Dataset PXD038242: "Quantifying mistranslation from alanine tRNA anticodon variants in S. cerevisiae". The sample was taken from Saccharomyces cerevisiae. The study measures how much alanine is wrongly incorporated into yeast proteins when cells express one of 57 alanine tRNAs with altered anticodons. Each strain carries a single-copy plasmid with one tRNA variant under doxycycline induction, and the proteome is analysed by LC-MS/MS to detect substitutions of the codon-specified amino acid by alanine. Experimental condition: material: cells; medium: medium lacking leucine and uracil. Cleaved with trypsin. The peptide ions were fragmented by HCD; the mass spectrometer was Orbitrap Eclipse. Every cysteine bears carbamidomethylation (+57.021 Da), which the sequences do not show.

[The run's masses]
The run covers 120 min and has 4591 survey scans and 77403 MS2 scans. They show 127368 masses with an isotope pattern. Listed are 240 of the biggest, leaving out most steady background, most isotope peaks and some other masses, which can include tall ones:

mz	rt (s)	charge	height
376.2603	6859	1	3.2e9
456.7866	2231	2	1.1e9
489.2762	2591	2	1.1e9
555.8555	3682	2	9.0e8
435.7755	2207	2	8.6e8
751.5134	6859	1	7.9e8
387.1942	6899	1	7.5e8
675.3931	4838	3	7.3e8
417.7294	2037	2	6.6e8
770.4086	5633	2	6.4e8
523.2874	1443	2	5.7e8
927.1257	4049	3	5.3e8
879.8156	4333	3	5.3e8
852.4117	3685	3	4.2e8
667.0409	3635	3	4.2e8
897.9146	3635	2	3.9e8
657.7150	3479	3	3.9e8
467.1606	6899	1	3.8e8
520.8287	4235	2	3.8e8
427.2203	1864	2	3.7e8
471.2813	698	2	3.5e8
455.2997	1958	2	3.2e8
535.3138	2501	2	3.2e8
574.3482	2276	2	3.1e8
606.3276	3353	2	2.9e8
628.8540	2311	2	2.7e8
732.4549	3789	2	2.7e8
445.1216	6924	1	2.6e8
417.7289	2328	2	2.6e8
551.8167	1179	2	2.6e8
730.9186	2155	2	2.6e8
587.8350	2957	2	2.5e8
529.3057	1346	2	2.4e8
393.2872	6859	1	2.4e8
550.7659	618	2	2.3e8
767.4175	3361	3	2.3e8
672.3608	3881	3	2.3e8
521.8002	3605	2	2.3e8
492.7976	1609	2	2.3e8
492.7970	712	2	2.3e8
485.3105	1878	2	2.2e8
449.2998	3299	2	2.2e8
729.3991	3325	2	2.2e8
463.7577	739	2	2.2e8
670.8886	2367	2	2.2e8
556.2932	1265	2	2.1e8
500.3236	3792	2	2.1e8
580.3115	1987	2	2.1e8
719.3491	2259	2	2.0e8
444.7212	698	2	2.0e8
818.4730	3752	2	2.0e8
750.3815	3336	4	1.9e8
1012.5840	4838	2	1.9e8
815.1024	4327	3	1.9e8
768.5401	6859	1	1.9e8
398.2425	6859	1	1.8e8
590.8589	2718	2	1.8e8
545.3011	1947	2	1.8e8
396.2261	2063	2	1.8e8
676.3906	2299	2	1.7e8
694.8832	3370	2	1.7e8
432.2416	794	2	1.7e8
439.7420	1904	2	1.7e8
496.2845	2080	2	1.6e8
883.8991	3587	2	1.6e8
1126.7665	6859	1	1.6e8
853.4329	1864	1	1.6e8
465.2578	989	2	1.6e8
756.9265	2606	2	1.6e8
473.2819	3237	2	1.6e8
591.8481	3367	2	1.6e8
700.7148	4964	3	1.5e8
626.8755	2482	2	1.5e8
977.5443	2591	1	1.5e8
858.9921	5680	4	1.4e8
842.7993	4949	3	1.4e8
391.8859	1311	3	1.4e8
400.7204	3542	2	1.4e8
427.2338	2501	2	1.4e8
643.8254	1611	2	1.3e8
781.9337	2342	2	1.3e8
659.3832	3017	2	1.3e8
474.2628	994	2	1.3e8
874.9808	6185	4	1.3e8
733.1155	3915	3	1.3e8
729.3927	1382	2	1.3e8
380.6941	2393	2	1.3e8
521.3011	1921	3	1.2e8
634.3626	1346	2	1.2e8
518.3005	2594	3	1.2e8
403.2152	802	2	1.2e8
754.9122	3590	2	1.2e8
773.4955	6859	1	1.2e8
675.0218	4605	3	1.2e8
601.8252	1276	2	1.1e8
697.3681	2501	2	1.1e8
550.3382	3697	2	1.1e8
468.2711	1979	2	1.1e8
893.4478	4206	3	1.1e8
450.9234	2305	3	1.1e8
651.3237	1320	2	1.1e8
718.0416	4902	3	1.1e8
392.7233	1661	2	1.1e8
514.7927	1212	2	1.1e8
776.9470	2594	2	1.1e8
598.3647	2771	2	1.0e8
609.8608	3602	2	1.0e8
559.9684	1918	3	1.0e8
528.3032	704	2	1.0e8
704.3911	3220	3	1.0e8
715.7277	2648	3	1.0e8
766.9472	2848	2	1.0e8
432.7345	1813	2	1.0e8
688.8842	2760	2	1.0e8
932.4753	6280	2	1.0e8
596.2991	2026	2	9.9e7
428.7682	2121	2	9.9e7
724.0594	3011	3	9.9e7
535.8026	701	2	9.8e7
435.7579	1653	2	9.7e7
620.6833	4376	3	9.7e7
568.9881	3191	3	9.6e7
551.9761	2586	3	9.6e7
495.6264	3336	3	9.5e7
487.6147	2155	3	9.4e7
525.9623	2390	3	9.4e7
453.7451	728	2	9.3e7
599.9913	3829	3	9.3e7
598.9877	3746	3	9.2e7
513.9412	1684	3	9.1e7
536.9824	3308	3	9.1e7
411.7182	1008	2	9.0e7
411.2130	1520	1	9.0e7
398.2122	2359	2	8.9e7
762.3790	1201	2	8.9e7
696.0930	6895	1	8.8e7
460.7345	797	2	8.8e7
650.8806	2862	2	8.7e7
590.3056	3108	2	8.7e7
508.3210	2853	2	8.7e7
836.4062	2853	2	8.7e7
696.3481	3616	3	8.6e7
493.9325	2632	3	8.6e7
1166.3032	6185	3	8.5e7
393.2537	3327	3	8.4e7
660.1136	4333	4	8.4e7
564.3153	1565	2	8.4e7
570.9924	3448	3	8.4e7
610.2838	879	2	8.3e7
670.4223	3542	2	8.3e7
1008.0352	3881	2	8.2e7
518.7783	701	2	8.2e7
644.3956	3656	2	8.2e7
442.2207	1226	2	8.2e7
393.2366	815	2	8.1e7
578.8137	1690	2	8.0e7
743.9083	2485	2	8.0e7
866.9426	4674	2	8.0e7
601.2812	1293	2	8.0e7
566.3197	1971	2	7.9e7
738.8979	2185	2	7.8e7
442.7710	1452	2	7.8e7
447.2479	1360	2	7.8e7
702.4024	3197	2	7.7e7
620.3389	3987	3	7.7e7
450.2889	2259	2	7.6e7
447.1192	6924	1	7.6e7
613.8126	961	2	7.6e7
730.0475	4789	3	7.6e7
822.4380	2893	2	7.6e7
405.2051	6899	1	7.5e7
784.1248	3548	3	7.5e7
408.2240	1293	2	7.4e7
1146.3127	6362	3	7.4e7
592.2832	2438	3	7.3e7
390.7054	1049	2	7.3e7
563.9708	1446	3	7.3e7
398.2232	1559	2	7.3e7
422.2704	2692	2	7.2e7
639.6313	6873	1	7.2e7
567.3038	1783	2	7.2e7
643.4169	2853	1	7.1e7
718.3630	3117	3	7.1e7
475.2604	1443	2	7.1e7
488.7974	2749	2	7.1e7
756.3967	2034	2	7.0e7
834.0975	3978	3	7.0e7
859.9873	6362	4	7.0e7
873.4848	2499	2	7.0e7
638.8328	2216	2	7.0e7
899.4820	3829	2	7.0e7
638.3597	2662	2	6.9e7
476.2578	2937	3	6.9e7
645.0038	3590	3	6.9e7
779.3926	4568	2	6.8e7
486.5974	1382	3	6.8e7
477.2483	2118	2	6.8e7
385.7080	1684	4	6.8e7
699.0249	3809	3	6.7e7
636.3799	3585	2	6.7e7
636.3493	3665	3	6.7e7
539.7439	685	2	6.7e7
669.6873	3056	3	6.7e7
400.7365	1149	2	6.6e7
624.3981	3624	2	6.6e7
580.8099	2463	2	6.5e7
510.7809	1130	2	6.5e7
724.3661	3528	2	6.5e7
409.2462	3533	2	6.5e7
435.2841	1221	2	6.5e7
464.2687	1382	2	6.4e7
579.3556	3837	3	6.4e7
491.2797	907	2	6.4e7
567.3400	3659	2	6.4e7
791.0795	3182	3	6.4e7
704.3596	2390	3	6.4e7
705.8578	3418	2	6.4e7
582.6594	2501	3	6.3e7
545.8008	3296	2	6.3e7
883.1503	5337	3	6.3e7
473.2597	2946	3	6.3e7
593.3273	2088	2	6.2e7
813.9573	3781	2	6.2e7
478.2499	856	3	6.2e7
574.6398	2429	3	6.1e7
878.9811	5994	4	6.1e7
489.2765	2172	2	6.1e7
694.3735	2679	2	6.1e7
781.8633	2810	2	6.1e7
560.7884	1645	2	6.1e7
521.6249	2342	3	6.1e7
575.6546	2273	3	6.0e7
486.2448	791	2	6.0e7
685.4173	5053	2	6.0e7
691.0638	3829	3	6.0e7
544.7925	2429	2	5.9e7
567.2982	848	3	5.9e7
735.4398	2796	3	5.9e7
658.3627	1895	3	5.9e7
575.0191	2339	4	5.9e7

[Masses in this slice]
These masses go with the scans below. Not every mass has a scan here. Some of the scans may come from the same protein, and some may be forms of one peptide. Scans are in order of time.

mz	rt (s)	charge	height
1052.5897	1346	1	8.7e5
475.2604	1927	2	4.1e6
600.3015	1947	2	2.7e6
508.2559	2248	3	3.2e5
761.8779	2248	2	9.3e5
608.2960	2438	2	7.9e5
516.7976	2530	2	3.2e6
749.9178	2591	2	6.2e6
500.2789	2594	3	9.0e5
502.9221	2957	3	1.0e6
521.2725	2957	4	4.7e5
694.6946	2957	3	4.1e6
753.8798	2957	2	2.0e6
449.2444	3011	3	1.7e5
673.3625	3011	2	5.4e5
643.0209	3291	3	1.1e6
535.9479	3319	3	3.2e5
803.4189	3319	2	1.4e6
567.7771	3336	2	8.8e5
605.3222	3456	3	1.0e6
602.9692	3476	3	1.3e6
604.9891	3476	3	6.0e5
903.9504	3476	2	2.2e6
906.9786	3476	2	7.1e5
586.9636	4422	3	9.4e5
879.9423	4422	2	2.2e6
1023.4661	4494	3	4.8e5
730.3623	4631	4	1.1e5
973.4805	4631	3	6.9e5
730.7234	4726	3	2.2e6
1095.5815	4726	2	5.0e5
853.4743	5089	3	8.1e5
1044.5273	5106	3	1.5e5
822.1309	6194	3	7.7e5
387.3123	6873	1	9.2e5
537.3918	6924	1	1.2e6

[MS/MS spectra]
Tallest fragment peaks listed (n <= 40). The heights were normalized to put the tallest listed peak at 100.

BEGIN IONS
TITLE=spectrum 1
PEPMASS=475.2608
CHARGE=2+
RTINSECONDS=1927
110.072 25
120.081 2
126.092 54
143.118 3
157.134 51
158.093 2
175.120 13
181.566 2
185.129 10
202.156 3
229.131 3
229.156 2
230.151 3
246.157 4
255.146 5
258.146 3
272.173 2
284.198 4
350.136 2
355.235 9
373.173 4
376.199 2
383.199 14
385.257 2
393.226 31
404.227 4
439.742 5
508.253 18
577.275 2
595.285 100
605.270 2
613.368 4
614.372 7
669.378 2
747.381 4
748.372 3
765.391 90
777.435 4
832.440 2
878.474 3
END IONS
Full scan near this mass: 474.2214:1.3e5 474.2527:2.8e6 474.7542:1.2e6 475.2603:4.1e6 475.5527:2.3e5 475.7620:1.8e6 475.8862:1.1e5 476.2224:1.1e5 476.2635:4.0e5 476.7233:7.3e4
Interpretation: ALK[+42.0106]SDFAR, 0.99
Peak identities:
  175.120 y1
  246.157 y2
  393.226 y3
  508.253 y4
  595.285 y5
  765.391 y6
  383.199 y6^2
  878.474 y7
  439.742 y7^2
  185.129 b2
  355.235 b3
  158.093 y1-NH3
  229.131 y2-NH3
  376.199 y3-NH3
  577.275 y5-H2O
  747.381 y6-H2O
  748.372 y6-NH3
  157.134 a2
  230.151 internal K[+42.0106]S-CO
  258.146 internal K[+42.0106]S
  284.198 internal LK[+42.0106]
  350.136 internal SDF
  373.173 internal K[+42.0106]SD
  120.081 imm(F)
  126.092 imm(K(ac)-NH3)
  143.118 imm(K(ac))

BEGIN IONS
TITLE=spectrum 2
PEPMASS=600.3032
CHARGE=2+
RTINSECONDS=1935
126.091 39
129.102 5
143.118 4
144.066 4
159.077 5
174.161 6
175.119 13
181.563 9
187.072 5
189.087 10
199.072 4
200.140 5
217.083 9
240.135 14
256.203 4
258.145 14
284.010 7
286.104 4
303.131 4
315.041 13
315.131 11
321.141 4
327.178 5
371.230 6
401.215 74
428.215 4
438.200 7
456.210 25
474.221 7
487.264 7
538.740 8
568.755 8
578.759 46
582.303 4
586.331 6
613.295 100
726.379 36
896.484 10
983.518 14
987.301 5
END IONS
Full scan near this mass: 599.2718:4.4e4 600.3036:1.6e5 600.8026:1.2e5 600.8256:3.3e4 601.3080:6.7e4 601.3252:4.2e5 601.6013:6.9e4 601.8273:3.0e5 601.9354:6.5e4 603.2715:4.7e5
Interpretation: DTSK[+42.0106]LPDPER, 0.99
Peak identities:
  175.119 y1
  401.215 y3
  613.295 y5
  726.379 y6
  896.484 y7
  983.518 y8
  217.083 b2
  474.221 b4
  199.072 b2-H2O
  286.104 b3-H2O
  456.210 b4-H2O
  189.087 a2
  240.135 internal SK[+42.0106]-H2O
  258.145 internal SK[+42.0106]
  371.230 internal SK[+42.0106]L
  126.091 imm(K(ac)-NH3)
  143.118 imm(K(ac))

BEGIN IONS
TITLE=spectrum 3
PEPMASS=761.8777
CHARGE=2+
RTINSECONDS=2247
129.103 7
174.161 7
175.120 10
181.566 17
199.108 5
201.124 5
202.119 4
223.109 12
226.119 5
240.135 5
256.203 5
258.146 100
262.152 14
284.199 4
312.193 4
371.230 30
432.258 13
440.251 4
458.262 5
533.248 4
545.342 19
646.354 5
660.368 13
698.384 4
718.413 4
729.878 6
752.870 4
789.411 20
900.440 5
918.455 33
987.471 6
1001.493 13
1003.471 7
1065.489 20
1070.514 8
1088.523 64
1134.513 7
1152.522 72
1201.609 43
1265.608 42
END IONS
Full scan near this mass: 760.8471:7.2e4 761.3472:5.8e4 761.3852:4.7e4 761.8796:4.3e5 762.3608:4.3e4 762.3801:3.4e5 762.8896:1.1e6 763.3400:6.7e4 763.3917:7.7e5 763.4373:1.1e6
Interpretation: SK[+42.0106]LSM[+15.9949]EEDLK[+42.0106]SR, 0.90
Peak identities:
  175.120 y1
  262.152 y2
  432.258 y3
  545.342 y4
  660.368 y5
  789.411 y6
  918.455 y7
  1065.489 y8
  533.248 y8^2
  1152.522 y9
  1265.608 y10
  258.146 b2
  371.230 b3
  458.262 b4
  900.440 y7-H2O
  1001.493 y8-CH4SO
  1088.523 y9-CH4SO
  1134.513 y9-H2O
  1201.609 y10-CH4SO
  240.135 b2-H2O
  440.251 b4-H2O
  729.878 precursor-CH4SO^2
  752.870 precursor-H2O^2
  201.124 internal LS
  256.203 internal K[+42.0106]L-CO
  284.199 internal K[+42.0106]L

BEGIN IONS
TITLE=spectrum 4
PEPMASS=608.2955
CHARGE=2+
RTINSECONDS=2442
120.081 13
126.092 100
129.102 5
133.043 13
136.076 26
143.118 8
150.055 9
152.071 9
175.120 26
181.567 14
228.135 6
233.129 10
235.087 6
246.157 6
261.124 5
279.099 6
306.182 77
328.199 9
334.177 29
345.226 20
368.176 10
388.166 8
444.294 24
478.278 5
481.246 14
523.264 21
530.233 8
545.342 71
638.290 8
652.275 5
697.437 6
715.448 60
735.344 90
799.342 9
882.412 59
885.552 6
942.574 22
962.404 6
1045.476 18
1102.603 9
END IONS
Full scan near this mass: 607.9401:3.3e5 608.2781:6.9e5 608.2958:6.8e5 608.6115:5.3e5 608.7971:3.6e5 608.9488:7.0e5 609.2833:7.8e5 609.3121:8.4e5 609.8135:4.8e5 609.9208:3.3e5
Interpretation: K[+42.0106]YFPDYQGR, 0.99
Peak identities:
  175.120 y1
  523.264 y4
  638.290 y5
  735.344 y6
  368.176 y6^2
  882.412 y7
  1045.476 y8
  334.177 b2
  481.246 b3
  143.118 a1
  306.182 a2
  279.099 internal DY
  120.081 imm(F)
  126.092 imm(K(ac)-NH3)
  136.076 imm(Y)

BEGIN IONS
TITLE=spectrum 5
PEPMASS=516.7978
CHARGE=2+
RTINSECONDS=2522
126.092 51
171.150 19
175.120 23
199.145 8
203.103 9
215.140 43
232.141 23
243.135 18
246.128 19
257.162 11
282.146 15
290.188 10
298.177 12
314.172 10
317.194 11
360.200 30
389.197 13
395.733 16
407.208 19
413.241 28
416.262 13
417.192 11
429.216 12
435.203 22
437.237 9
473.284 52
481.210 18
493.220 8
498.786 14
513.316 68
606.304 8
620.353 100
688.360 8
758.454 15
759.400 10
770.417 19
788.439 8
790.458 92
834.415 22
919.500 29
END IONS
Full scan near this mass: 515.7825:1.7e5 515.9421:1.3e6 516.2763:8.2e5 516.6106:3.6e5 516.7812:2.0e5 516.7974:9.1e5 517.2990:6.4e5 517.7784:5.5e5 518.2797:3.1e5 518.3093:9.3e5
Interpretation: LEK[+42.0106]FLQGR, 0.99
Peak identities:
  175.120 y1
  232.141 y2
  360.200 y3
  473.284 y4
  620.353 y5
  790.458 y6
  395.733 y6^2
  919.500 y7
  243.135 b2
  413.241 b3
  215.140 a2
  126.092 imm(K(ac)-NH3)

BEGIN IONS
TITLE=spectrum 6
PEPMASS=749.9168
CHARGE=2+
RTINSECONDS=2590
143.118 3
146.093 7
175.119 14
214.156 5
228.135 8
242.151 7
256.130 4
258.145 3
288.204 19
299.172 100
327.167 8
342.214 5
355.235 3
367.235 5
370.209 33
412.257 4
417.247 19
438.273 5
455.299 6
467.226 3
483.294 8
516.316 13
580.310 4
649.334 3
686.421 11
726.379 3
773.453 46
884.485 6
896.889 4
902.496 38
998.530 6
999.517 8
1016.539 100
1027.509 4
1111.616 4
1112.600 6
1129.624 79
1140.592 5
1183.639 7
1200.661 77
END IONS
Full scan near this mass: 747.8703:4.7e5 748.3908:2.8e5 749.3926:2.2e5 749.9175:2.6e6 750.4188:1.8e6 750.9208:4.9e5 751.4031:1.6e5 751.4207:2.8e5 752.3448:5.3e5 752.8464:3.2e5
Interpretation: AGK[+42.0106]ALNESK[+42.0106]VEIR, 0.90
Peak identities:
  175.119 y1
  288.204 y2
  417.247 y3
  516.316 y4
  686.421 y5
  773.453 y6
  902.496 y7
  1016.539 y8
  1129.624 y9
  1200.661 y10
  299.172 b3
  370.209 b4
  483.294 b5
  726.379 b7
  884.485 y7-H2O
  998.530 y8-H2O
  999.517 y8-NH3
  1111.616 y9-H2O
  1112.600 y9-NH3
  1183.639 y10-NH3
  580.310 b6-NH3
  342.214 a4
  455.299 a5
  214.156 internal K[+42.0106]A-CO
  228.135 internal GK[+42.0106]
  242.151 internal K[+42.0106]A
  258.145 internal SK[+42.0106]
  355.235 internal K[+42.0106]AL
  412.257 internal GK[+42.0106]AL
  143.118 imm(K(ac))

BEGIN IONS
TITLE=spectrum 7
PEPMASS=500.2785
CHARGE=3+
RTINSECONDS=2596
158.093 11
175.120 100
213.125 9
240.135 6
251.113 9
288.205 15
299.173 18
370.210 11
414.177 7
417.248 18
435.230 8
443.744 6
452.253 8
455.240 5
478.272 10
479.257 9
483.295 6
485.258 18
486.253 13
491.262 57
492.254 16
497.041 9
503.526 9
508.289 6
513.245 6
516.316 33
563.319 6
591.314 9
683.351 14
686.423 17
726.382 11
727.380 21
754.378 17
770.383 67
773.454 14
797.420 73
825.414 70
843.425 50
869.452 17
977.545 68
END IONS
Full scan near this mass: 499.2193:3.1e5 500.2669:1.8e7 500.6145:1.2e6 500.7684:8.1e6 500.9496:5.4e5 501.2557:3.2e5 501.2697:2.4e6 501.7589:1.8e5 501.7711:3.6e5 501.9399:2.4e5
The same neutral mass as scan 6, at another charge and at about the same time. The peaks in common include that scan's b5, b7, y1, y2, y3, y4, y5 and y6.
Interpretation: AGK[+42.0106]ALNESK[+42.0106]VEIR, 0.80
Peak identities:
  175.120 y1
  288.205 y2
  417.248 y3
  516.316 y4
  686.423 y5
  773.454 y6
  299.173 b3
  370.210 b4
  483.295 b5
  726.382 b7
  158.093 y1-NH3

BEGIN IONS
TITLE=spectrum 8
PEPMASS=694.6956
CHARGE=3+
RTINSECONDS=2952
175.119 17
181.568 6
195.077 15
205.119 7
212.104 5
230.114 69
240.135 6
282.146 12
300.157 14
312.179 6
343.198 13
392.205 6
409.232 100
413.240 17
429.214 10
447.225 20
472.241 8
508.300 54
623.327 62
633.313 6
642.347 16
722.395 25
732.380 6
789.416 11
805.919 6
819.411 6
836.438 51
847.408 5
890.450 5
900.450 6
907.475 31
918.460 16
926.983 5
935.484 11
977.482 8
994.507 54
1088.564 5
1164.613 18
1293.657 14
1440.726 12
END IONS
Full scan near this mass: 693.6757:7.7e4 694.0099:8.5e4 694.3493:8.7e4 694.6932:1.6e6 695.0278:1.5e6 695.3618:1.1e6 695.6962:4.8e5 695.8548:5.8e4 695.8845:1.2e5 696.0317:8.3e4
Interpretation: TQIEK[+42.0106]FEK[+42.0106]SANVDVPHR, 0.90
Peak identities:
  175.119 y1
  312.179 y2
  409.232 y3
  205.119 y3^2
  508.300 y4
  623.327 y5
  722.395 y6
  836.438 y7
  907.475 y8
  994.507 y9
  1164.613 y10
  1293.657 y11
  1440.726 y12
  805.919 y13^2
  926.983 y15^2
  230.114 b2
  343.198 b3
  472.241 b4
  642.347 b5
  789.416 b6
  918.460 b7
  1088.564 b8
  392.205 y3-NH3
  819.411 y7-NH3
  890.450 y8-NH3
  977.482 y9-NH3
  212.104 b2-H2O
  900.450 b7-H2O
  282.146 internal EK[+42.0106]-H2O
  300.157 internal EK[+42.0106]
  413.240 internal IEK[+42.0106]
  429.214 internal EK[+42.0106]F-H2O
  447.225 internal EK[+42.0106]F

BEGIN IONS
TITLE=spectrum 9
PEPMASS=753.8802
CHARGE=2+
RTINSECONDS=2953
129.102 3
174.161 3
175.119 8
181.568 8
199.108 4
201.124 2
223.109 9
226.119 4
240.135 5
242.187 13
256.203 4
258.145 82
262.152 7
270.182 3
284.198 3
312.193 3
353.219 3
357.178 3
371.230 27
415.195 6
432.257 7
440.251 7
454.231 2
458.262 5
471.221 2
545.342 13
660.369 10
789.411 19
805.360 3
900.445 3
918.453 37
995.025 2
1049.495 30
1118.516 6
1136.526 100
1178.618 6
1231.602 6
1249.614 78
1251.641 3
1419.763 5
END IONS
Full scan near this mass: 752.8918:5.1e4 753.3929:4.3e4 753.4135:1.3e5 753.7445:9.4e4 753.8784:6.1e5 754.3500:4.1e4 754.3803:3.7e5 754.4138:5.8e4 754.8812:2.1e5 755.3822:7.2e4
Relative to scan 3, this peptide measures about 16.00 Da lighter. The peaks in common include that scan's b4, y1, y2, y3, y4, y5, y6 and y7. Moved by the same mass: scan 3's y8 to 1049.495, y9 to 1136.526, y10 to 1249.614.
Interpretation: SK[+42.0106]LSMEEDLK[+42.0106]SR, 0.90
Peak identities:
  175.119 y1
  262.152 y2
  432.257 y3
  545.342 y4
  660.369 y5
  789.411 y6
  918.453 y7
  1049.495 y8
  1136.526 y9
  1249.614 y10
  258.145 b2
  371.230 b3
  458.262 b4
  900.445 y7-H2O
  1118.516 y9-H2O
  1231.602 y10-H2O
  240.135 b2-H2O
  353.219 b3-H2O
  440.251 b4-H2O
  415.195 b7-H2O^2
  201.124 internal LS
  256.203 internal K[+42.0106]L-CO
  284.198 internal K[+42.0106]L

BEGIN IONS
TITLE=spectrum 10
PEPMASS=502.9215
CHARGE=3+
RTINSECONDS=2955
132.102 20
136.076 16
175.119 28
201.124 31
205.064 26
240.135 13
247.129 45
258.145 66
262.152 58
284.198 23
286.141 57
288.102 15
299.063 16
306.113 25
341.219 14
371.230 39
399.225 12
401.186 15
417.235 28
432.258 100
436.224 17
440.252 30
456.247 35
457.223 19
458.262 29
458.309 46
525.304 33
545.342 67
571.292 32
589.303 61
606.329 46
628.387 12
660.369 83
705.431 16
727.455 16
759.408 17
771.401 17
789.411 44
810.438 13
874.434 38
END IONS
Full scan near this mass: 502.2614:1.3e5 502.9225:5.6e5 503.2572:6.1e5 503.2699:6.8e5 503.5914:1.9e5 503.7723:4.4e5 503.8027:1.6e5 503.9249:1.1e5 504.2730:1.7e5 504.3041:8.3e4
The same neutral mass as scan 9, in a different charge state and at about the same time. The peaks in common include that scan's b3, b4, y1, y2, y3, y4, y5 and y6.
Interpretation: SK[+42.0106]LSMEEDLK[+42.0106]SR, 0.65; else [+42.0106]-SKLSMEEDLK[+42.0106]SR, 0.20
The fragments leave the site open.
Peak identities (top candidate):
  175.119 y1
  262.152 y2
  432.258 y3
  545.342 y4
  660.369 y5
  789.411 y6
  258.145 b2
  371.230 b3
  458.262 b4
  589.303 b5
  771.401 y6-H2O
  240.135 b2-H2O
  440.252 b4-H2O
  571.292 b5-H2O
  201.124 internal LS
  284.198 internal K[+42.0106]L
  399.225 internal DLK[+42.0106]

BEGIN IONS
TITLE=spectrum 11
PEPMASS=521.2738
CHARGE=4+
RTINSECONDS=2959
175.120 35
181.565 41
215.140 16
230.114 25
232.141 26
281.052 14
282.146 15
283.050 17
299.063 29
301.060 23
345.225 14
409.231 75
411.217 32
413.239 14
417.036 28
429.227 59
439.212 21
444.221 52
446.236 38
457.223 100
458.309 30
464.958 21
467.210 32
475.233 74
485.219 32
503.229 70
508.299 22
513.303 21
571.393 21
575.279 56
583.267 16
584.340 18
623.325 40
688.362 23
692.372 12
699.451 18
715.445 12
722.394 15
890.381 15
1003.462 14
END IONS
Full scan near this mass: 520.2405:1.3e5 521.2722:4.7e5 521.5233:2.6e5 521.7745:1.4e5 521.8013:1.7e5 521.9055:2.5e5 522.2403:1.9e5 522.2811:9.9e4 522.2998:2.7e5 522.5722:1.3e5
Interpretation: TQIEK[+42.0106]FEK[+42.0106]SANVDVPHR, 0.35
Peak identities:
  175.120 y1
  409.231 y3
  508.299 y4
  623.325 y5
  722.394 y6
  230.114 b2

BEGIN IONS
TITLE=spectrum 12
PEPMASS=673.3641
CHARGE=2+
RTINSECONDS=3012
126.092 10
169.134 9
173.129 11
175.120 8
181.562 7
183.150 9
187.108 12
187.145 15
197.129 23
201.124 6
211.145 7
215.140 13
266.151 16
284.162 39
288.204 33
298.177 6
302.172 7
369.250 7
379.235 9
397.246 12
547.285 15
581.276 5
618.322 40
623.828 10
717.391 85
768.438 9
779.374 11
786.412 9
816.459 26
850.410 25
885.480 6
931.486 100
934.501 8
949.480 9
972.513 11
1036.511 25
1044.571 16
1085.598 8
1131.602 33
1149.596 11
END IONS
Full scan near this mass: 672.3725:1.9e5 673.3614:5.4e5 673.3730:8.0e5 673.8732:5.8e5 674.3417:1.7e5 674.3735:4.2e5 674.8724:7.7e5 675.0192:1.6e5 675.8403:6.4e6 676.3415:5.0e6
Interpretation: VPLSVATELM[+15.9949]NR, 0.99
Peak identities:
  175.120 y1
  779.374 y6
  850.410 y7
  949.480 y8
  1036.511 y9
  1149.596 y10
  623.828 y11^2
  197.129 b2
  397.246 b4
  786.412 y7-CH4SO
  885.480 y8-CH4SO
  972.513 y9-CH4SO
  1085.598 y10-CH4SO
  379.235 b4-H2O
  169.134 a2
  369.250 a4
  298.177 internal PLS

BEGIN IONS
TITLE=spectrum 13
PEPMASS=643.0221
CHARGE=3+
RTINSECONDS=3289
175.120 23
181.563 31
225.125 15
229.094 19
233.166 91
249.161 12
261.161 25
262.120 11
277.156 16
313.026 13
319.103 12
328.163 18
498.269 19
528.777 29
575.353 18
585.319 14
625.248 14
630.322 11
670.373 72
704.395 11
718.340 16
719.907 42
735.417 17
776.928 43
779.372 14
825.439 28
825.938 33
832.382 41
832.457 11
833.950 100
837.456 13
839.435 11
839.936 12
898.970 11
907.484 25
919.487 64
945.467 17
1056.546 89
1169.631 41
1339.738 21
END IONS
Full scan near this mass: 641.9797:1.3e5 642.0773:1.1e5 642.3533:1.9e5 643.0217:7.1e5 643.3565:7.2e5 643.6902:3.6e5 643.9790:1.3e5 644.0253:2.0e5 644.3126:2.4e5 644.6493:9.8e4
Interpretation: LFNNVK[+42.0106]IHSQESLLSR, 0.99
Peak identities:
  175.120 y1
  575.353 y5
  704.395 y6
  832.457 y7
  919.487 y8
  1056.546 y9
  528.777 y9^2
  1169.631 y10
  585.319 y10^2
  1339.738 y11
  670.373 y11^2
  719.907 y12^2
  776.928 y13^2
  833.950 y14^2
  907.484 y15^2
  261.161 b2
  825.439 y14-NH3^2
  898.970 y15-NH3^2
  233.166 a2
  229.094 internal NN
  262.120 internal FN
  328.163 internal NNV
  498.269 internal NNVK[+42.0106]
  825.938 y14-NH3^2 isotope

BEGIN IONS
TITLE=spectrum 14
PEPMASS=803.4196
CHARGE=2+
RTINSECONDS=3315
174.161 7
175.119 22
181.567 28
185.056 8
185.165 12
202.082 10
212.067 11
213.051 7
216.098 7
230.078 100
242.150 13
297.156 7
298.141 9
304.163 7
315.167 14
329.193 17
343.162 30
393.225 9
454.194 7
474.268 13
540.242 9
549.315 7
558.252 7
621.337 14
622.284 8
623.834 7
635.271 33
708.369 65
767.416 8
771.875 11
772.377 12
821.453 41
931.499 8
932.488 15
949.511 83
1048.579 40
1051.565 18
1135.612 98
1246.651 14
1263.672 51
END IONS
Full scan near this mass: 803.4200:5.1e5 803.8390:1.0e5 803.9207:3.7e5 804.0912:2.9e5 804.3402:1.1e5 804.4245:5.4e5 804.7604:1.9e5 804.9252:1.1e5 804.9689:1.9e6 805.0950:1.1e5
Interpretation: DNIQSVQISFK[+42.0106]ER, 0.99
Peak identities:
  175.119 y1
  304.163 y2
  474.268 y3
  621.337 y4
  708.369 y5
  821.453 y6
  949.511 y7
  1048.579 y8
  1135.612 y9
  1263.672 y10
  230.078 b2
  343.162 b3
  558.252 b5
  931.499 y7-H2O
  932.488 y7-NH3
  1246.651 y10-NH3
  212.067 b2-H2O
  213.051 b2-NH3
  454.194 b4-NH3
  540.242 b5-H2O
  202.082 a2
  315.167 a3
  216.098 internal QS
  242.150 internal IQ

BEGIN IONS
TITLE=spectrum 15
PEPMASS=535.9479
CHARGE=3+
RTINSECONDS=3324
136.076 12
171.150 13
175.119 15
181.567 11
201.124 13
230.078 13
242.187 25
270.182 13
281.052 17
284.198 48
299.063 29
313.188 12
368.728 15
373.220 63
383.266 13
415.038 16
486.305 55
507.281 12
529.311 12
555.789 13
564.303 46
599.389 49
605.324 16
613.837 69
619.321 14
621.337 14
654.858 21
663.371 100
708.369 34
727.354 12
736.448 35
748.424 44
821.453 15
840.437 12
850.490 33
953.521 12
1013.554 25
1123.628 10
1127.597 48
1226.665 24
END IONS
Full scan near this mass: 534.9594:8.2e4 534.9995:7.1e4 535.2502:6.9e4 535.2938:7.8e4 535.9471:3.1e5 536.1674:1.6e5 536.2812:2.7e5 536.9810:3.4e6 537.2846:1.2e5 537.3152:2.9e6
Same neutral mass as scan 14, in a different charge state and at about the same time. Recurring here: scan 14's b2, y1, y4, y5 and y6.
Interpretation: DNIQSVQISFK[+42.0106]ER, 0.90
Peak identities:
  175.119 y1
  621.337 y4
  708.369 y5
  821.453 y6
  230.078 b2

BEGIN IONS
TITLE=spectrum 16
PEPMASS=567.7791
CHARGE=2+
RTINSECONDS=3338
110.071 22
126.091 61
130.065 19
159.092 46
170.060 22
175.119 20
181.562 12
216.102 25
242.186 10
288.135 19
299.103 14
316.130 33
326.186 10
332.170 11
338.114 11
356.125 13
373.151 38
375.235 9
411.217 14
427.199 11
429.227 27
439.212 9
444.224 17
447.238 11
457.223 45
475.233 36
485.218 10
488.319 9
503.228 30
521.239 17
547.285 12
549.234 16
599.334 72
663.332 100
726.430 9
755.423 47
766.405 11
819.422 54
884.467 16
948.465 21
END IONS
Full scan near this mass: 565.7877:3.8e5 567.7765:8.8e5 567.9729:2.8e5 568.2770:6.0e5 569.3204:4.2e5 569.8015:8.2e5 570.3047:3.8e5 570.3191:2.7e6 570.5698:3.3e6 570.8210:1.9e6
Interpretation: WEGVPIM[+15.9949]MR, 0.50; else WEGVPIMM[+15.9949]R, 0.45
The fragments leave the site open.
Peak identities (top candidate):
  175.119 y1
  663.332 y5
  332.170 y5^2
  819.422 y7
  948.465 y8
  316.130 b2
  373.151 b3
  599.334 y5-CH4SO
  755.423 y7-CH4SO
  884.467 y8-CH4SO
  288.135 a2
  159.092 imm(W)

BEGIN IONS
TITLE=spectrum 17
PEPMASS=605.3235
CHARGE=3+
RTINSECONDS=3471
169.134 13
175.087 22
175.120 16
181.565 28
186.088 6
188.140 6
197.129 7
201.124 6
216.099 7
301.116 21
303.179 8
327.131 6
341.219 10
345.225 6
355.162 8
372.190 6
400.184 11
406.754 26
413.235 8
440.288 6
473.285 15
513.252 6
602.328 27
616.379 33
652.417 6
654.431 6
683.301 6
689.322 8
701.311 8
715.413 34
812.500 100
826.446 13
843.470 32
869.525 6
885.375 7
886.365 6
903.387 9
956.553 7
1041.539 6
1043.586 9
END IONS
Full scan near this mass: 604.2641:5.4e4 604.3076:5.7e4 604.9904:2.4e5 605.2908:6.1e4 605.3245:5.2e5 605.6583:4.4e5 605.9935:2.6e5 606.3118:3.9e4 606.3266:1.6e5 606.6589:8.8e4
Interpretation: ANDVIEQSLQLEK[+42.0106]QR at M+1, 0.99
Peak identities:
  175.120 y1
  303.179 y2
  473.285 y3
  602.328 y4
  715.413 y5
  843.470 y6
  956.553 y7
  1043.586 y8
  186.088 b2
  301.116 b3
  400.184 b4
  826.446 y6-NH3
  413.235 y6-H2O^2
  372.190 a4

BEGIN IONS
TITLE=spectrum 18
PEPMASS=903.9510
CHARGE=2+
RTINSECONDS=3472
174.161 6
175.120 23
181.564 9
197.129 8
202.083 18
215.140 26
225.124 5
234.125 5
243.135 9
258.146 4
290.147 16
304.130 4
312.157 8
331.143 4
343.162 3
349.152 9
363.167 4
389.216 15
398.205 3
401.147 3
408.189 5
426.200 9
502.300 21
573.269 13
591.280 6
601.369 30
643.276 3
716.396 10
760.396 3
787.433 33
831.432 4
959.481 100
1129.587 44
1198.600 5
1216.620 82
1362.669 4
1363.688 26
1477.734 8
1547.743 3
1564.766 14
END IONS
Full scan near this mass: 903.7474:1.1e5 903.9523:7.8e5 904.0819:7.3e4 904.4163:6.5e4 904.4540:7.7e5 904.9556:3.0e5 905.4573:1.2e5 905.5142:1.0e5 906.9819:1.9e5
Interpretation: EISNFSK[+42.0106]GDADVLVDR, 0.99
Peak identities:
  175.120 y1
  290.147 y2
  389.216 y3
  502.300 y4
  601.369 y5
  716.396 y6
  787.433 y7
  959.481 y9
  1129.587 y10
  1216.620 y11
  1363.688 y12
  1477.734 y13
  1564.766 y14
  243.135 b2
  591.280 b5
  1198.600 y11-H2O
  1547.743 y14-NH3
  225.124 b2-H2O
  312.157 b3-H2O
  426.200 b4-H2O
  573.269 b5-H2O
  215.140 a2
  202.083 internal SN
  258.146 internal SK[+42.0106]
  331.143 internal SNF-H2O
  343.162 internal K[+42.0106]GD
  349.152 internal SNF

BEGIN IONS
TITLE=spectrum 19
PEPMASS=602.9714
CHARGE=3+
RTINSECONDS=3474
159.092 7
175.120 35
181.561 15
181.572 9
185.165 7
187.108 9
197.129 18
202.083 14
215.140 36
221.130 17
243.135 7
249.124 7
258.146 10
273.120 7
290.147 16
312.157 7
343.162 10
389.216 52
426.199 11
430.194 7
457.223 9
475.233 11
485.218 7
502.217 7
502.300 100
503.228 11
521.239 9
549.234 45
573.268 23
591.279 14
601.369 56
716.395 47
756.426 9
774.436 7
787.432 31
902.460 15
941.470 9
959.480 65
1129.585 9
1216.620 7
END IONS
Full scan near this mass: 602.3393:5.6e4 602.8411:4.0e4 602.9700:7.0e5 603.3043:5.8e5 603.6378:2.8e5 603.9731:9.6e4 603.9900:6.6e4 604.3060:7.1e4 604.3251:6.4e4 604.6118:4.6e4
Same neutral mass as scan 18, at another charge and at about the same time. Shared peaks include that scan's y3, y4, y5, y6, y7, y9, y10 and y11.
Interpretation: EISNFSK[+42.0106]GDADVLVDR, 0.99
Peak identities:
  175.120 y1
  290.147 y2
  389.216 y3
  502.300 y4
  601.369 y5
  716.395 y6
  787.432 y7
  902.460 y8
  959.480 y9
  1129.585 y10
  1216.620 y11
  243.135 b2
  591.279 b5
  273.120 y2-NH3
  941.470 y9-H2O
  312.157 b3-H2O
  426.199 b4-H2O
  573.268 b5-H2O
  215.140 a2
  202.083 internal SN
  258.146 internal SK[+42.0106]
  343.162 internal K[+42.0106]GD
  430.194 internal SK[+42.0106]GD

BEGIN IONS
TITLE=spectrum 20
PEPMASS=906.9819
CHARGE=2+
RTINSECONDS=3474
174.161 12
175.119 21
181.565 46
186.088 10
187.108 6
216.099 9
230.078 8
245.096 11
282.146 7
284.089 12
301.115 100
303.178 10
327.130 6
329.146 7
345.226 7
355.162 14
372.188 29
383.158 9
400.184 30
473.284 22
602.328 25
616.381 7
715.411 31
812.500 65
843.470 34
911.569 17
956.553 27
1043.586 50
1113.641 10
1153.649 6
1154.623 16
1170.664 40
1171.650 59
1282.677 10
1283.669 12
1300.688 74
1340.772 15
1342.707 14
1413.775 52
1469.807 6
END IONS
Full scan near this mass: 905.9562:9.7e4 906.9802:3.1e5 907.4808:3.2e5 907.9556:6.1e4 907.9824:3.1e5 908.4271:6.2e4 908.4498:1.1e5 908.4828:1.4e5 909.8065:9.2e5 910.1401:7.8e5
Interpretation: ANDVIEQSLQLEK[+42.0106]QR, 0.99
Peak identities:
  175.119 y1
  303.178 y2
  473.284 y3
  602.328 y4
  715.411 y5
  843.470 y6
  956.553 y7
  1043.586 y8
  1171.650 y9
  1300.688 y10
  1413.775 y11
  186.088 b2
  301.115 b3
  400.184 b4
  1154.623 y9-NH3
  1282.677 y10-H2O
  1283.669 y10-NH3
  284.089 b3-NH3
  383.158 b4-NH3
  372.188 a4
  216.099 internal QS
  230.078 internal ND
  329.146 internal NDV

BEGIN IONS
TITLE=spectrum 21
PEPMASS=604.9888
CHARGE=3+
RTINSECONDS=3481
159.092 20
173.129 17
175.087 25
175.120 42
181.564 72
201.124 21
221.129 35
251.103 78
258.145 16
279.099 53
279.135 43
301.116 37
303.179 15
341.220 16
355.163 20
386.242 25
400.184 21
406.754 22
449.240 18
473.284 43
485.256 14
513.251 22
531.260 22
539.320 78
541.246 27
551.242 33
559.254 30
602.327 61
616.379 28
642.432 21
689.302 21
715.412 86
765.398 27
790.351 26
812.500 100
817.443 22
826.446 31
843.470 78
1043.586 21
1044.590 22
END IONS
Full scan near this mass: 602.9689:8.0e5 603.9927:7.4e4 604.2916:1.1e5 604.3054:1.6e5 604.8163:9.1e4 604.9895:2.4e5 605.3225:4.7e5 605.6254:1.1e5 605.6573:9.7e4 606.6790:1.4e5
The same neutral mass as scan 20, at another charge and at about the same time. Recurring here: scan 20's b4, y1, y2, y3, y4, y5, y6 and y8.
Interpretation: ANDVIEQSLQLEK[+42.0106]QR, 0.99
Peak identities:
  175.120 y1
  303.179 y2
  473.284 y3
  602.327 y4
  715.412 y5
  843.470 y6
  1043.586 y8
  301.116 b3
  400.184 b4
  826.446 y6-NH3
  1044.590 y8 isotope

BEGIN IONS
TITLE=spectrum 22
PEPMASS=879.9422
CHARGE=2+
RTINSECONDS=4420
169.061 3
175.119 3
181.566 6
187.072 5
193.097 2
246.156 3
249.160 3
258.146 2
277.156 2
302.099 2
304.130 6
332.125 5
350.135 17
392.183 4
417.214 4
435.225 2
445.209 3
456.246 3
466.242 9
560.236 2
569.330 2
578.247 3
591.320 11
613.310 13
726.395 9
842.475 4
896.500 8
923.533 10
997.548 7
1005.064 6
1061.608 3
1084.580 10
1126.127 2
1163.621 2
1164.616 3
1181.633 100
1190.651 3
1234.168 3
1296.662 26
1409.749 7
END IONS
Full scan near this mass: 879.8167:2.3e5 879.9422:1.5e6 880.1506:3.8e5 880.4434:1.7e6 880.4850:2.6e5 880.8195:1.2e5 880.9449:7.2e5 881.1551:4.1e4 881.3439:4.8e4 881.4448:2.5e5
Interpretation: EGYLDPSTK[+42.0106]IFGYAR, 0.99
Peak identities:
  175.119 y1
  246.156 y2
  466.242 y4
  613.310 y5
  726.395 y6
  896.500 y7
  997.548 y8
  1084.580 y9
  1181.633 y10
  591.320 y10^2
  1296.662 y11
  1409.749 y12
  187.072 b2
  350.135 b3
  578.247 b5
  1163.621 y10-H2O
  1164.616 y10-NH3
  169.061 b2-H2O
  332.125 b3-H2O
  445.209 b4-H2O
  560.236 b5-H2O
  249.160 internal YL-CO
  277.156 internal YL
  392.183 internal YLD
  456.246 internal PSTK[+42.0106]
  569.330 internal PSTK[+42.0106]I

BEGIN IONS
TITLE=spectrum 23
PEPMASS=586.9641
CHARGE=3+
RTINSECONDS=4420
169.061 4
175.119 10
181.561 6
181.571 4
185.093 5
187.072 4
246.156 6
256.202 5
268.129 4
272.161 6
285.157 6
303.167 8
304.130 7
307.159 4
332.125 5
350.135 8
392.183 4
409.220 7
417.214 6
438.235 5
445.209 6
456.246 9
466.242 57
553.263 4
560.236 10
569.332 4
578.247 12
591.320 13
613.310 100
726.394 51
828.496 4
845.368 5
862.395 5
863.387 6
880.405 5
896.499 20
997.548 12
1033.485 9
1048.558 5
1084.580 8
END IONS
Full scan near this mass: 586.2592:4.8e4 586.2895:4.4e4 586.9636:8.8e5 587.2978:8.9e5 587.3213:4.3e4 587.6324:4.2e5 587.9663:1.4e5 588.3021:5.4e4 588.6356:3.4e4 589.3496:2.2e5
Same neutral mass as scan 22, in a different charge state and at about the same time. Shared peaks include scan 22's y2, y4, y5, y6, y7, y8, y9 and y10^2.
Interpretation: EGYLDPSTK[+42.0106]IFGYAR, 0.99
Peak identities:
  175.119 y1
  246.156 y2
  409.220 y3
  466.242 y4
  613.310 y5
  307.159 y5^2
  726.394 y6
  896.499 y7
  997.548 y8
  1084.580 y9
  591.320 y10^2
  187.072 b2
  350.135 b3
  578.247 b5
  863.387 b8
  1033.485 b9
  169.061 b2-H2O
  332.125 b3-H2O
  445.209 b4-H2O
  560.236 b5-H2O
  845.368 b8-H2O
  185.093 internal PS
  272.161 internal TK[+42.0106]
  392.183 internal YLD
  456.246 internal PSTK[+42.0106]
  569.332 internal PSTK[+42.0106]I

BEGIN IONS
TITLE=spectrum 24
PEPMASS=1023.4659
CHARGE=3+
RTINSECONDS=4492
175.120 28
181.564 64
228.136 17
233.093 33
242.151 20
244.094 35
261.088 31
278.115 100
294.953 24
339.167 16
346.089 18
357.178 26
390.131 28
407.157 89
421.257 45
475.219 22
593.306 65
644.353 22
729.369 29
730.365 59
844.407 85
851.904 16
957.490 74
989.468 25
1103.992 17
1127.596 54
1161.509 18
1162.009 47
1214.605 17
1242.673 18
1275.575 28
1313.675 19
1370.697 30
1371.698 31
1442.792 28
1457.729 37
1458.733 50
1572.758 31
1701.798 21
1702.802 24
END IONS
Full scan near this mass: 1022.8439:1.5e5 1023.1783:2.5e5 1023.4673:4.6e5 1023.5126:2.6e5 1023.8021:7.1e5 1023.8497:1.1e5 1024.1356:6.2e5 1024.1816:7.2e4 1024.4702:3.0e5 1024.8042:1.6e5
Interpretation: YNELNLDDDFQEDSGWK[+42.0106]LNHGDVFR, 0.99
Peak identities:
  175.120 y1
  421.257 y3
  593.306 y5
  730.365 y6
  844.407 y7
  957.490 y8
  1127.596 y9
  1313.675 y10
  1370.697 y11
  1457.729 y12
  729.369 y12^2
  1572.758 y13
  1701.798 y14
  1103.992 y18^2
  1161.509 y19^2
  278.115 b2
  407.157 b3
  261.088 b2-NH3
  390.131 b3-NH3
  228.136 internal LN
  244.094 internal NE
  339.167 internal NEL-H2O
  346.089 internal DDD
  357.178 internal NEL
  1162.009 y19^2 isotope
  1371.698 y11 isotope
  1458.733 y12 isotope
  1702.802 y14 isotope

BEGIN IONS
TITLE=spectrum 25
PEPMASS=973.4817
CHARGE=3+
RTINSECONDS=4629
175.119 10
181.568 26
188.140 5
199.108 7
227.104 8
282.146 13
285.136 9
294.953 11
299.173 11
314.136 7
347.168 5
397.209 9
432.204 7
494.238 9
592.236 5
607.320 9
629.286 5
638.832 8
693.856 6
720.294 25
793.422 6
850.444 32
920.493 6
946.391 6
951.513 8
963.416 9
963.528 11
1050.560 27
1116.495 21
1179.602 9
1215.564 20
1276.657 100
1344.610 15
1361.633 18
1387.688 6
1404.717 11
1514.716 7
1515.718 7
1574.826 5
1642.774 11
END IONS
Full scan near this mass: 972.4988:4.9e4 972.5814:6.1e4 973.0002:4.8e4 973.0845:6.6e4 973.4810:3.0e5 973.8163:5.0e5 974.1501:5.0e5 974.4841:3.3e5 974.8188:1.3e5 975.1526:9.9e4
Interpretation: FHFCQPEK[+42.0106]VEK[+42.0106]QPESLGSVIFGDR, 0.90
Peak identities:
  175.119 y1
  347.168 y3
  494.238 y4
  607.320 y5
  793.422 y7
  850.444 y8
  963.528 y9
  1050.560 y10
  1179.602 y11
  1276.657 y12
  638.832 y12^2
  1404.717 y13
  1574.826 y14
  285.136 b2
  432.204 b3
  592.236 b4
  720.294 b5
  946.391 b7
  1116.495 b8
  1215.564 b9
  1344.610 b10
  1514.716 b11
  1642.774 b12
  1387.688 y13-NH3
  693.856 y13-H2O^2
  199.108 internal PE-CO
  227.104 internal PE
  299.173 internal K[+42.0106]Q
  314.136 internal PES
  397.209 internal PEK[+42.0106]
  1515.718 b11 isotope

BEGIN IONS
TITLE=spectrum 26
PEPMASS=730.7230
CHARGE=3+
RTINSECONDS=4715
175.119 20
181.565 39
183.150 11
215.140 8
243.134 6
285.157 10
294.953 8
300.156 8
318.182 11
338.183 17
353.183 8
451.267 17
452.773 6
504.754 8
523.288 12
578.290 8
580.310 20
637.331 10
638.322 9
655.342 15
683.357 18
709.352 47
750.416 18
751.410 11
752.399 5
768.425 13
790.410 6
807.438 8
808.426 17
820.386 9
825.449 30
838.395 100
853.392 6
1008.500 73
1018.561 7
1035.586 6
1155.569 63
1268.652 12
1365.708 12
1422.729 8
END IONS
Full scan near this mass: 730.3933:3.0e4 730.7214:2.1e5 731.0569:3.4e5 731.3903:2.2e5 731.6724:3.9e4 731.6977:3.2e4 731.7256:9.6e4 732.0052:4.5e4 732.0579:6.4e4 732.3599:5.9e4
Interpretation: ELQK[+42.0106]NLGPLFK[+42.0106]EEELYR, 0.90
Peak identities:
  175.119 y1
  338.183 y2
  451.267 y3
  580.310 y4
  709.352 y5
  838.395 y6
  1008.500 y7
  504.754 y7^2
  1155.569 y8
  578.290 y8^2
  1268.652 y9
  1365.708 y10
  683.357 y10^2
  1422.729 y11
  243.134 b2
  655.342 b5
  768.425 b6
  825.449 b7
  1035.586 b9
  820.386 y6-H2O
  353.183 b3-H2O
  523.288 b4-H2O
  637.331 b5-H2O
  638.322 b5-NH3
  750.416 b6-H2O
  807.438 b7-H2O
  808.426 b7-NH3
  1018.561 b9-NH3
  215.140 a2
  285.157 internal K[+42.0106]N
  300.156 internal K[+42.0106]E
  318.182 internal FK[+42.0106]

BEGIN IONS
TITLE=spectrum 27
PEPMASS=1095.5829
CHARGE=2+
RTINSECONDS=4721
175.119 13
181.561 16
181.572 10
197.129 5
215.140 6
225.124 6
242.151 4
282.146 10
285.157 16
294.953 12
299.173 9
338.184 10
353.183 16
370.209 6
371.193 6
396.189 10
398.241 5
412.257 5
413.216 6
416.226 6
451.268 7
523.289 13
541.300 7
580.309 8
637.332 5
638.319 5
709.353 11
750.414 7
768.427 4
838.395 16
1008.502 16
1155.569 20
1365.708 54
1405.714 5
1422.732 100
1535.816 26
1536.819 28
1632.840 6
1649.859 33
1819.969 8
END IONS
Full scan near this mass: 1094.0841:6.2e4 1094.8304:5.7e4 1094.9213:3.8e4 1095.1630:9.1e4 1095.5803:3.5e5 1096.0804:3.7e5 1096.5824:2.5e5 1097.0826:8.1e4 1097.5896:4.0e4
The same neutral mass as scan 26, at another charge and at about the same time. Shared peaks include that scan's y3, y4, y5, y6, y7, y8, y10 and y11.
Interpretation: ELQK[+42.0106]NLGPLFK[+42.0106]EEELYR, 0.90
Peak identities:
  175.119 y1
  338.184 y2
  451.268 y3
  580.309 y4
  709.353 y5
  838.395 y6
  1008.502 y7
  1155.569 y8
  1365.708 y10
  1422.732 y11
  1535.816 y12
  1649.859 y13
  1819.969 y14
  371.193 b3
  541.300 b4
  768.427 b6
  1405.714 y11-NH3
  1632.840 y13-NH3
  225.124 b2-H2O
  353.183 b3-H2O
  523.289 b4-H2O
  637.332 b5-H2O
  638.319 b5-NH3
  750.414 b6-H2O
  215.140 a2
  242.151 internal LQ
  285.157 internal K[+42.0106]N
  299.173 internal QK[+42.0106]
  398.241 internal K[+42.0106]NL
  412.257 internal LQK[+42.0106]
  413.216 internal QK[+42.0106]N
  1536.819 y12 isotope

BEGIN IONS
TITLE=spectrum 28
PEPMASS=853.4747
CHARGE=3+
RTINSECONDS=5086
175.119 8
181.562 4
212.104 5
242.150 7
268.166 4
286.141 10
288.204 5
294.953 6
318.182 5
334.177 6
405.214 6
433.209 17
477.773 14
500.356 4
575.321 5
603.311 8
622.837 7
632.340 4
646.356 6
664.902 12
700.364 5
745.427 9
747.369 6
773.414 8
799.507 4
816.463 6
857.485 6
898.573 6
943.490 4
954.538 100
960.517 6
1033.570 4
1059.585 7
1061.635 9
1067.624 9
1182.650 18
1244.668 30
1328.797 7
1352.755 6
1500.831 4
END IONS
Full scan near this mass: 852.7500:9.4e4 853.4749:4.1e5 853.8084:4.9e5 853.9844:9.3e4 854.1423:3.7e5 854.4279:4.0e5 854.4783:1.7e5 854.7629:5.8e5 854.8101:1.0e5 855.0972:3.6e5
Interpretation: LQYK[+42.0106]AVASGVFK[+42.0106]DIPNNELVIR, 0.90
Peak identities:
  175.119 y1
  288.204 y2
  500.356 y4
  857.485 y7
  954.538 y8
  477.773 y8^2
  1067.624 y9
  1182.650 y10
  1352.755 y11
  242.150 b2
  405.214 b3
  575.321 b4
  646.356 b5
  745.427 b6
  816.463 b7
  960.517 b9
  1059.585 b10
  943.490 b9-NH3
  212.104 internal PN
  286.141 internal K[+42.0106]D
  318.182 internal FK[+42.0106]
  334.177 internal YK[+42.0106]
  433.209 internal FK[+42.0106]D

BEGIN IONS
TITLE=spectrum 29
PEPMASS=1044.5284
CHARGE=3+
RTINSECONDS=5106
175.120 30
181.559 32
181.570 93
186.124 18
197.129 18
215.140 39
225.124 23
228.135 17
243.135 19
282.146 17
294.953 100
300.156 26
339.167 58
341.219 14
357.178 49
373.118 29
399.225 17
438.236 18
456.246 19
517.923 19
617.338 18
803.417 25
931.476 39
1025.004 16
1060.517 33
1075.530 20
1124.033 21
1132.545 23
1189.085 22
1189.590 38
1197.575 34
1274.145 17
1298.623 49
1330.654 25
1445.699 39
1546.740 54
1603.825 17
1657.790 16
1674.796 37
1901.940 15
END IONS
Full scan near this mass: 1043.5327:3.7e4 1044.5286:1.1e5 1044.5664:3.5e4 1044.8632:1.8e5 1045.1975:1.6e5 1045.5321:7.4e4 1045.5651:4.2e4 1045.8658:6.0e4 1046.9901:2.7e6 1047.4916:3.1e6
Interpretation: ELNVEK[+42.0106]LNTFNLQTFTHEQWSNIQR, 0.99
Peak identities:
  175.120 y1
  617.338 y5
  803.417 y6
  931.476 y7
  1060.517 y8
  1197.575 y9
  1298.623 y10
  1445.699 y11
  1546.740 y12
  1674.796 y13
  1901.940 y15
  1025.004 y16^2
  1075.530 y17^2
  1132.545 y18^2
  1189.085 y19^2
  1274.145 y20^2
  243.135 b2
  357.178 b3
  456.246 b4
  1657.790 y13-NH3
  1124.033 y18-NH3^2
  225.124 b2-H2O
  339.167 b3-H2O
  438.236 b4-H2O
  215.140 a2
  228.135 internal LN
  282.146 internal EK[+42.0106]-H2O
  300.156 internal EK[+42.0106]
  399.225 internal VEK[+42.0106]
  1189.590 y19^2 isotope

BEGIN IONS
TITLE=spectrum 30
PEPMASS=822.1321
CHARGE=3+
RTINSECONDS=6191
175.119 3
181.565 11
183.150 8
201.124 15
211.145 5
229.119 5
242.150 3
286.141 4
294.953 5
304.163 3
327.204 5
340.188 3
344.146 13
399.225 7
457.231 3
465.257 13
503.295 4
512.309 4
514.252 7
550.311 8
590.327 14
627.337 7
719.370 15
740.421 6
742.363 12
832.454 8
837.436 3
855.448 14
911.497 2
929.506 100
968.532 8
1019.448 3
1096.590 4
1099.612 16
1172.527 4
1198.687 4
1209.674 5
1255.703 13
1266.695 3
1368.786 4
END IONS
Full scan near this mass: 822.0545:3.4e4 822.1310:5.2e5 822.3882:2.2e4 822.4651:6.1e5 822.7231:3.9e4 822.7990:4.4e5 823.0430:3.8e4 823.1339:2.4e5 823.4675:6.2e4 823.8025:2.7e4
Interpretation: DIDIDK[+42.0106]LIQLGVK[+42.0106]PLESSAK[+42.0106]R, 0.90
Peak identities:
  175.119 y1
  503.295 y4
  590.327 y5
  719.370 y6
  832.454 y7
  929.506 y8
  465.257 y8^2
  1099.612 y9
  550.311 y9^2
  1198.687 y10
  1255.703 y11
  1368.786 y12
  229.119 b2
  344.146 b3
  457.231 b4
  742.363 b6
  855.448 b7
  968.532 b8
  1096.590 b9
  1209.674 b10
  1266.695 b11
  911.497 y8-H2O
  740.421 y13-NH3^2
  837.436 b7-H2O
  201.124 a2
  183.150 internal PL-CO
  211.145 internal PL
  242.150 internal IQ
  286.141 internal DK[+42.0106]
  327.204 internal GVK[+42.0106]
  340.188 internal PLE
  399.225 internal IDK[+42.0106]
  512.309 internal IDK[+42.0106]L
  514.252 internal DIDK[+42.0106]

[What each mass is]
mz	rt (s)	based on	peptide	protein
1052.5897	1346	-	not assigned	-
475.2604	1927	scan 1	ALK[+42.0106]SDFAR	EMP70
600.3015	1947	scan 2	DTSK[+42.0106]LPDPER	SRP72
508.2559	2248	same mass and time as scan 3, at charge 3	SK[+42.0106]LSM[+15.9949]EEDLK[+42.0106]SR	ZWF1
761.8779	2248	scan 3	SK[+42.0106]LSM[+15.9949]EEDLK[+42.0106]SR	ZWF1
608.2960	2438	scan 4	K[+42.0106]YFPDYQGR	GPA1
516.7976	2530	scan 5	LEK[+42.0106]FLQGR	SRP72
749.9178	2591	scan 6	AGK[+42.0106]ALNESK[+42.0106]VEIR	ZWF1
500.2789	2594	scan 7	AGK[+42.0106]ALNESK[+42.0106]VEIR (uncertain)	ZWF1, if the peptide is right
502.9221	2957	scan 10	SK[+42.0106]LSMEEDLK[+42.0106]SR (site uncertain)	ZWF1
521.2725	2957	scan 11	TQIEK[+42.0106]FEK[+42.0106]SANVDVPHR (only a guess)	ZWF1, if the peptide is right
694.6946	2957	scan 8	TQIEK[+42.0106]FEK[+42.0106]SANVDVPHR	ZWF1
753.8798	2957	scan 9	SK[+42.0106]LSMEEDLK[+42.0106]SR	ZWF1
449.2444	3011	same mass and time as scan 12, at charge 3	VPLSVATELM[+15.9949]NR	SRP72
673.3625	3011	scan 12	VPLSVATELM[+15.9949]NR	SRP72
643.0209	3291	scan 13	LFNNVK[+42.0106]IHSQESLLSR	SRP72
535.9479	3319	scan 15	DNIQSVQISFK[+42.0106]ER	ZWF1
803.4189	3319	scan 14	DNIQSVQISFK[+42.0106]ER	ZWF1
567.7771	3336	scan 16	WEGVPIM[+15.9949]MR (site uncertain)	ZWF1
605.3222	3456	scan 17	ANDVIEQSLQLEK[+42.0106]QR at M+1	GPA1
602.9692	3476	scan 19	EISNFSK[+42.0106]GDADVLVDR	SRP72
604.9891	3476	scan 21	ANDVIEQSLQLEK[+42.0106]QR	GPA1
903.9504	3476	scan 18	EISNFSK[+42.0106]GDADVLVDR	SRP72
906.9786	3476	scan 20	ANDVIEQSLQLEK[+42.0106]QR	GPA1
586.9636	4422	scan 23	EGYLDPSTK[+42.0106]IFGYAR	ZWF1
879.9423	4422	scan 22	EGYLDPSTK[+42.0106]IFGYAR	ZWF1
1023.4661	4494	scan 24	YNELNLDDDFQEDSGWK[+42.0106]LNHGDVFR	EMP70
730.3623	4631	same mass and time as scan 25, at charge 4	FHFCQPEK[+42.0106]VEK[+42.0106]QPESLGSVIFGDR	EMP70
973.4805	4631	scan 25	FHFCQPEK[+42.0106]VEK[+42.0106]QPESLGSVIFGDR	EMP70
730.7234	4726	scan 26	ELQK[+42.0106]NLGPLFK[+42.0106]EEELYR	ZWF1
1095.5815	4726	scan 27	ELQK[+42.0106]NLGPLFK[+42.0106]EEELYR	ZWF1
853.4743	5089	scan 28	LQYK[+42.0106]AVASGVFK[+42.0106]DIPNNELVIR	ZWF1
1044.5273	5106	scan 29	ELNVEK[+42.0106]LNTFNLQTFTHEQWSNIQR	SRP72
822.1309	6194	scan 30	DIDIDK[+42.0106]LIQLGVK[+42.0106]PLESSAK[+42.0106]R	SRP72
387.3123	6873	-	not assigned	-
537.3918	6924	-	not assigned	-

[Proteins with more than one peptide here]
- Scans 1, 24 and 25: 3 peptides of Transmembrane 9 superfamily member 1 (EMP70, P32802). These scans cover residues 80-103 and 329-361 of its 667 residues.
- Scans 2, 5, 12, 13, 18, 19, 29 and 30: 7 peptides of Signal recognition particle subunit SRP72 (SRP72, P38688). These scans cover residues 165-176, 291-315, 322-337, 487-502, 520-540 and 566-583 of its 640 residues.
- Scans 3, 6, 8, 9, 10, 14, 15, 16, 22, 23, 26, 27 and 28: 8 peptides of Glucose-6-phosphate 1-dehydrogenase (ZWF1, P11412). These scans cover residues 38-64, 106-122, 168-184, 214-226 and 332-375 of its 505 residues. Scans 7 and 11 may belong here too.
- Scans 4, 17, 20 and 21: 2 peptides of Guanine nucleotide-binding protein alpha-1 subunit (GPA1, P08539). These scans cover residues 23-37 and 404-412 of its 472 residues.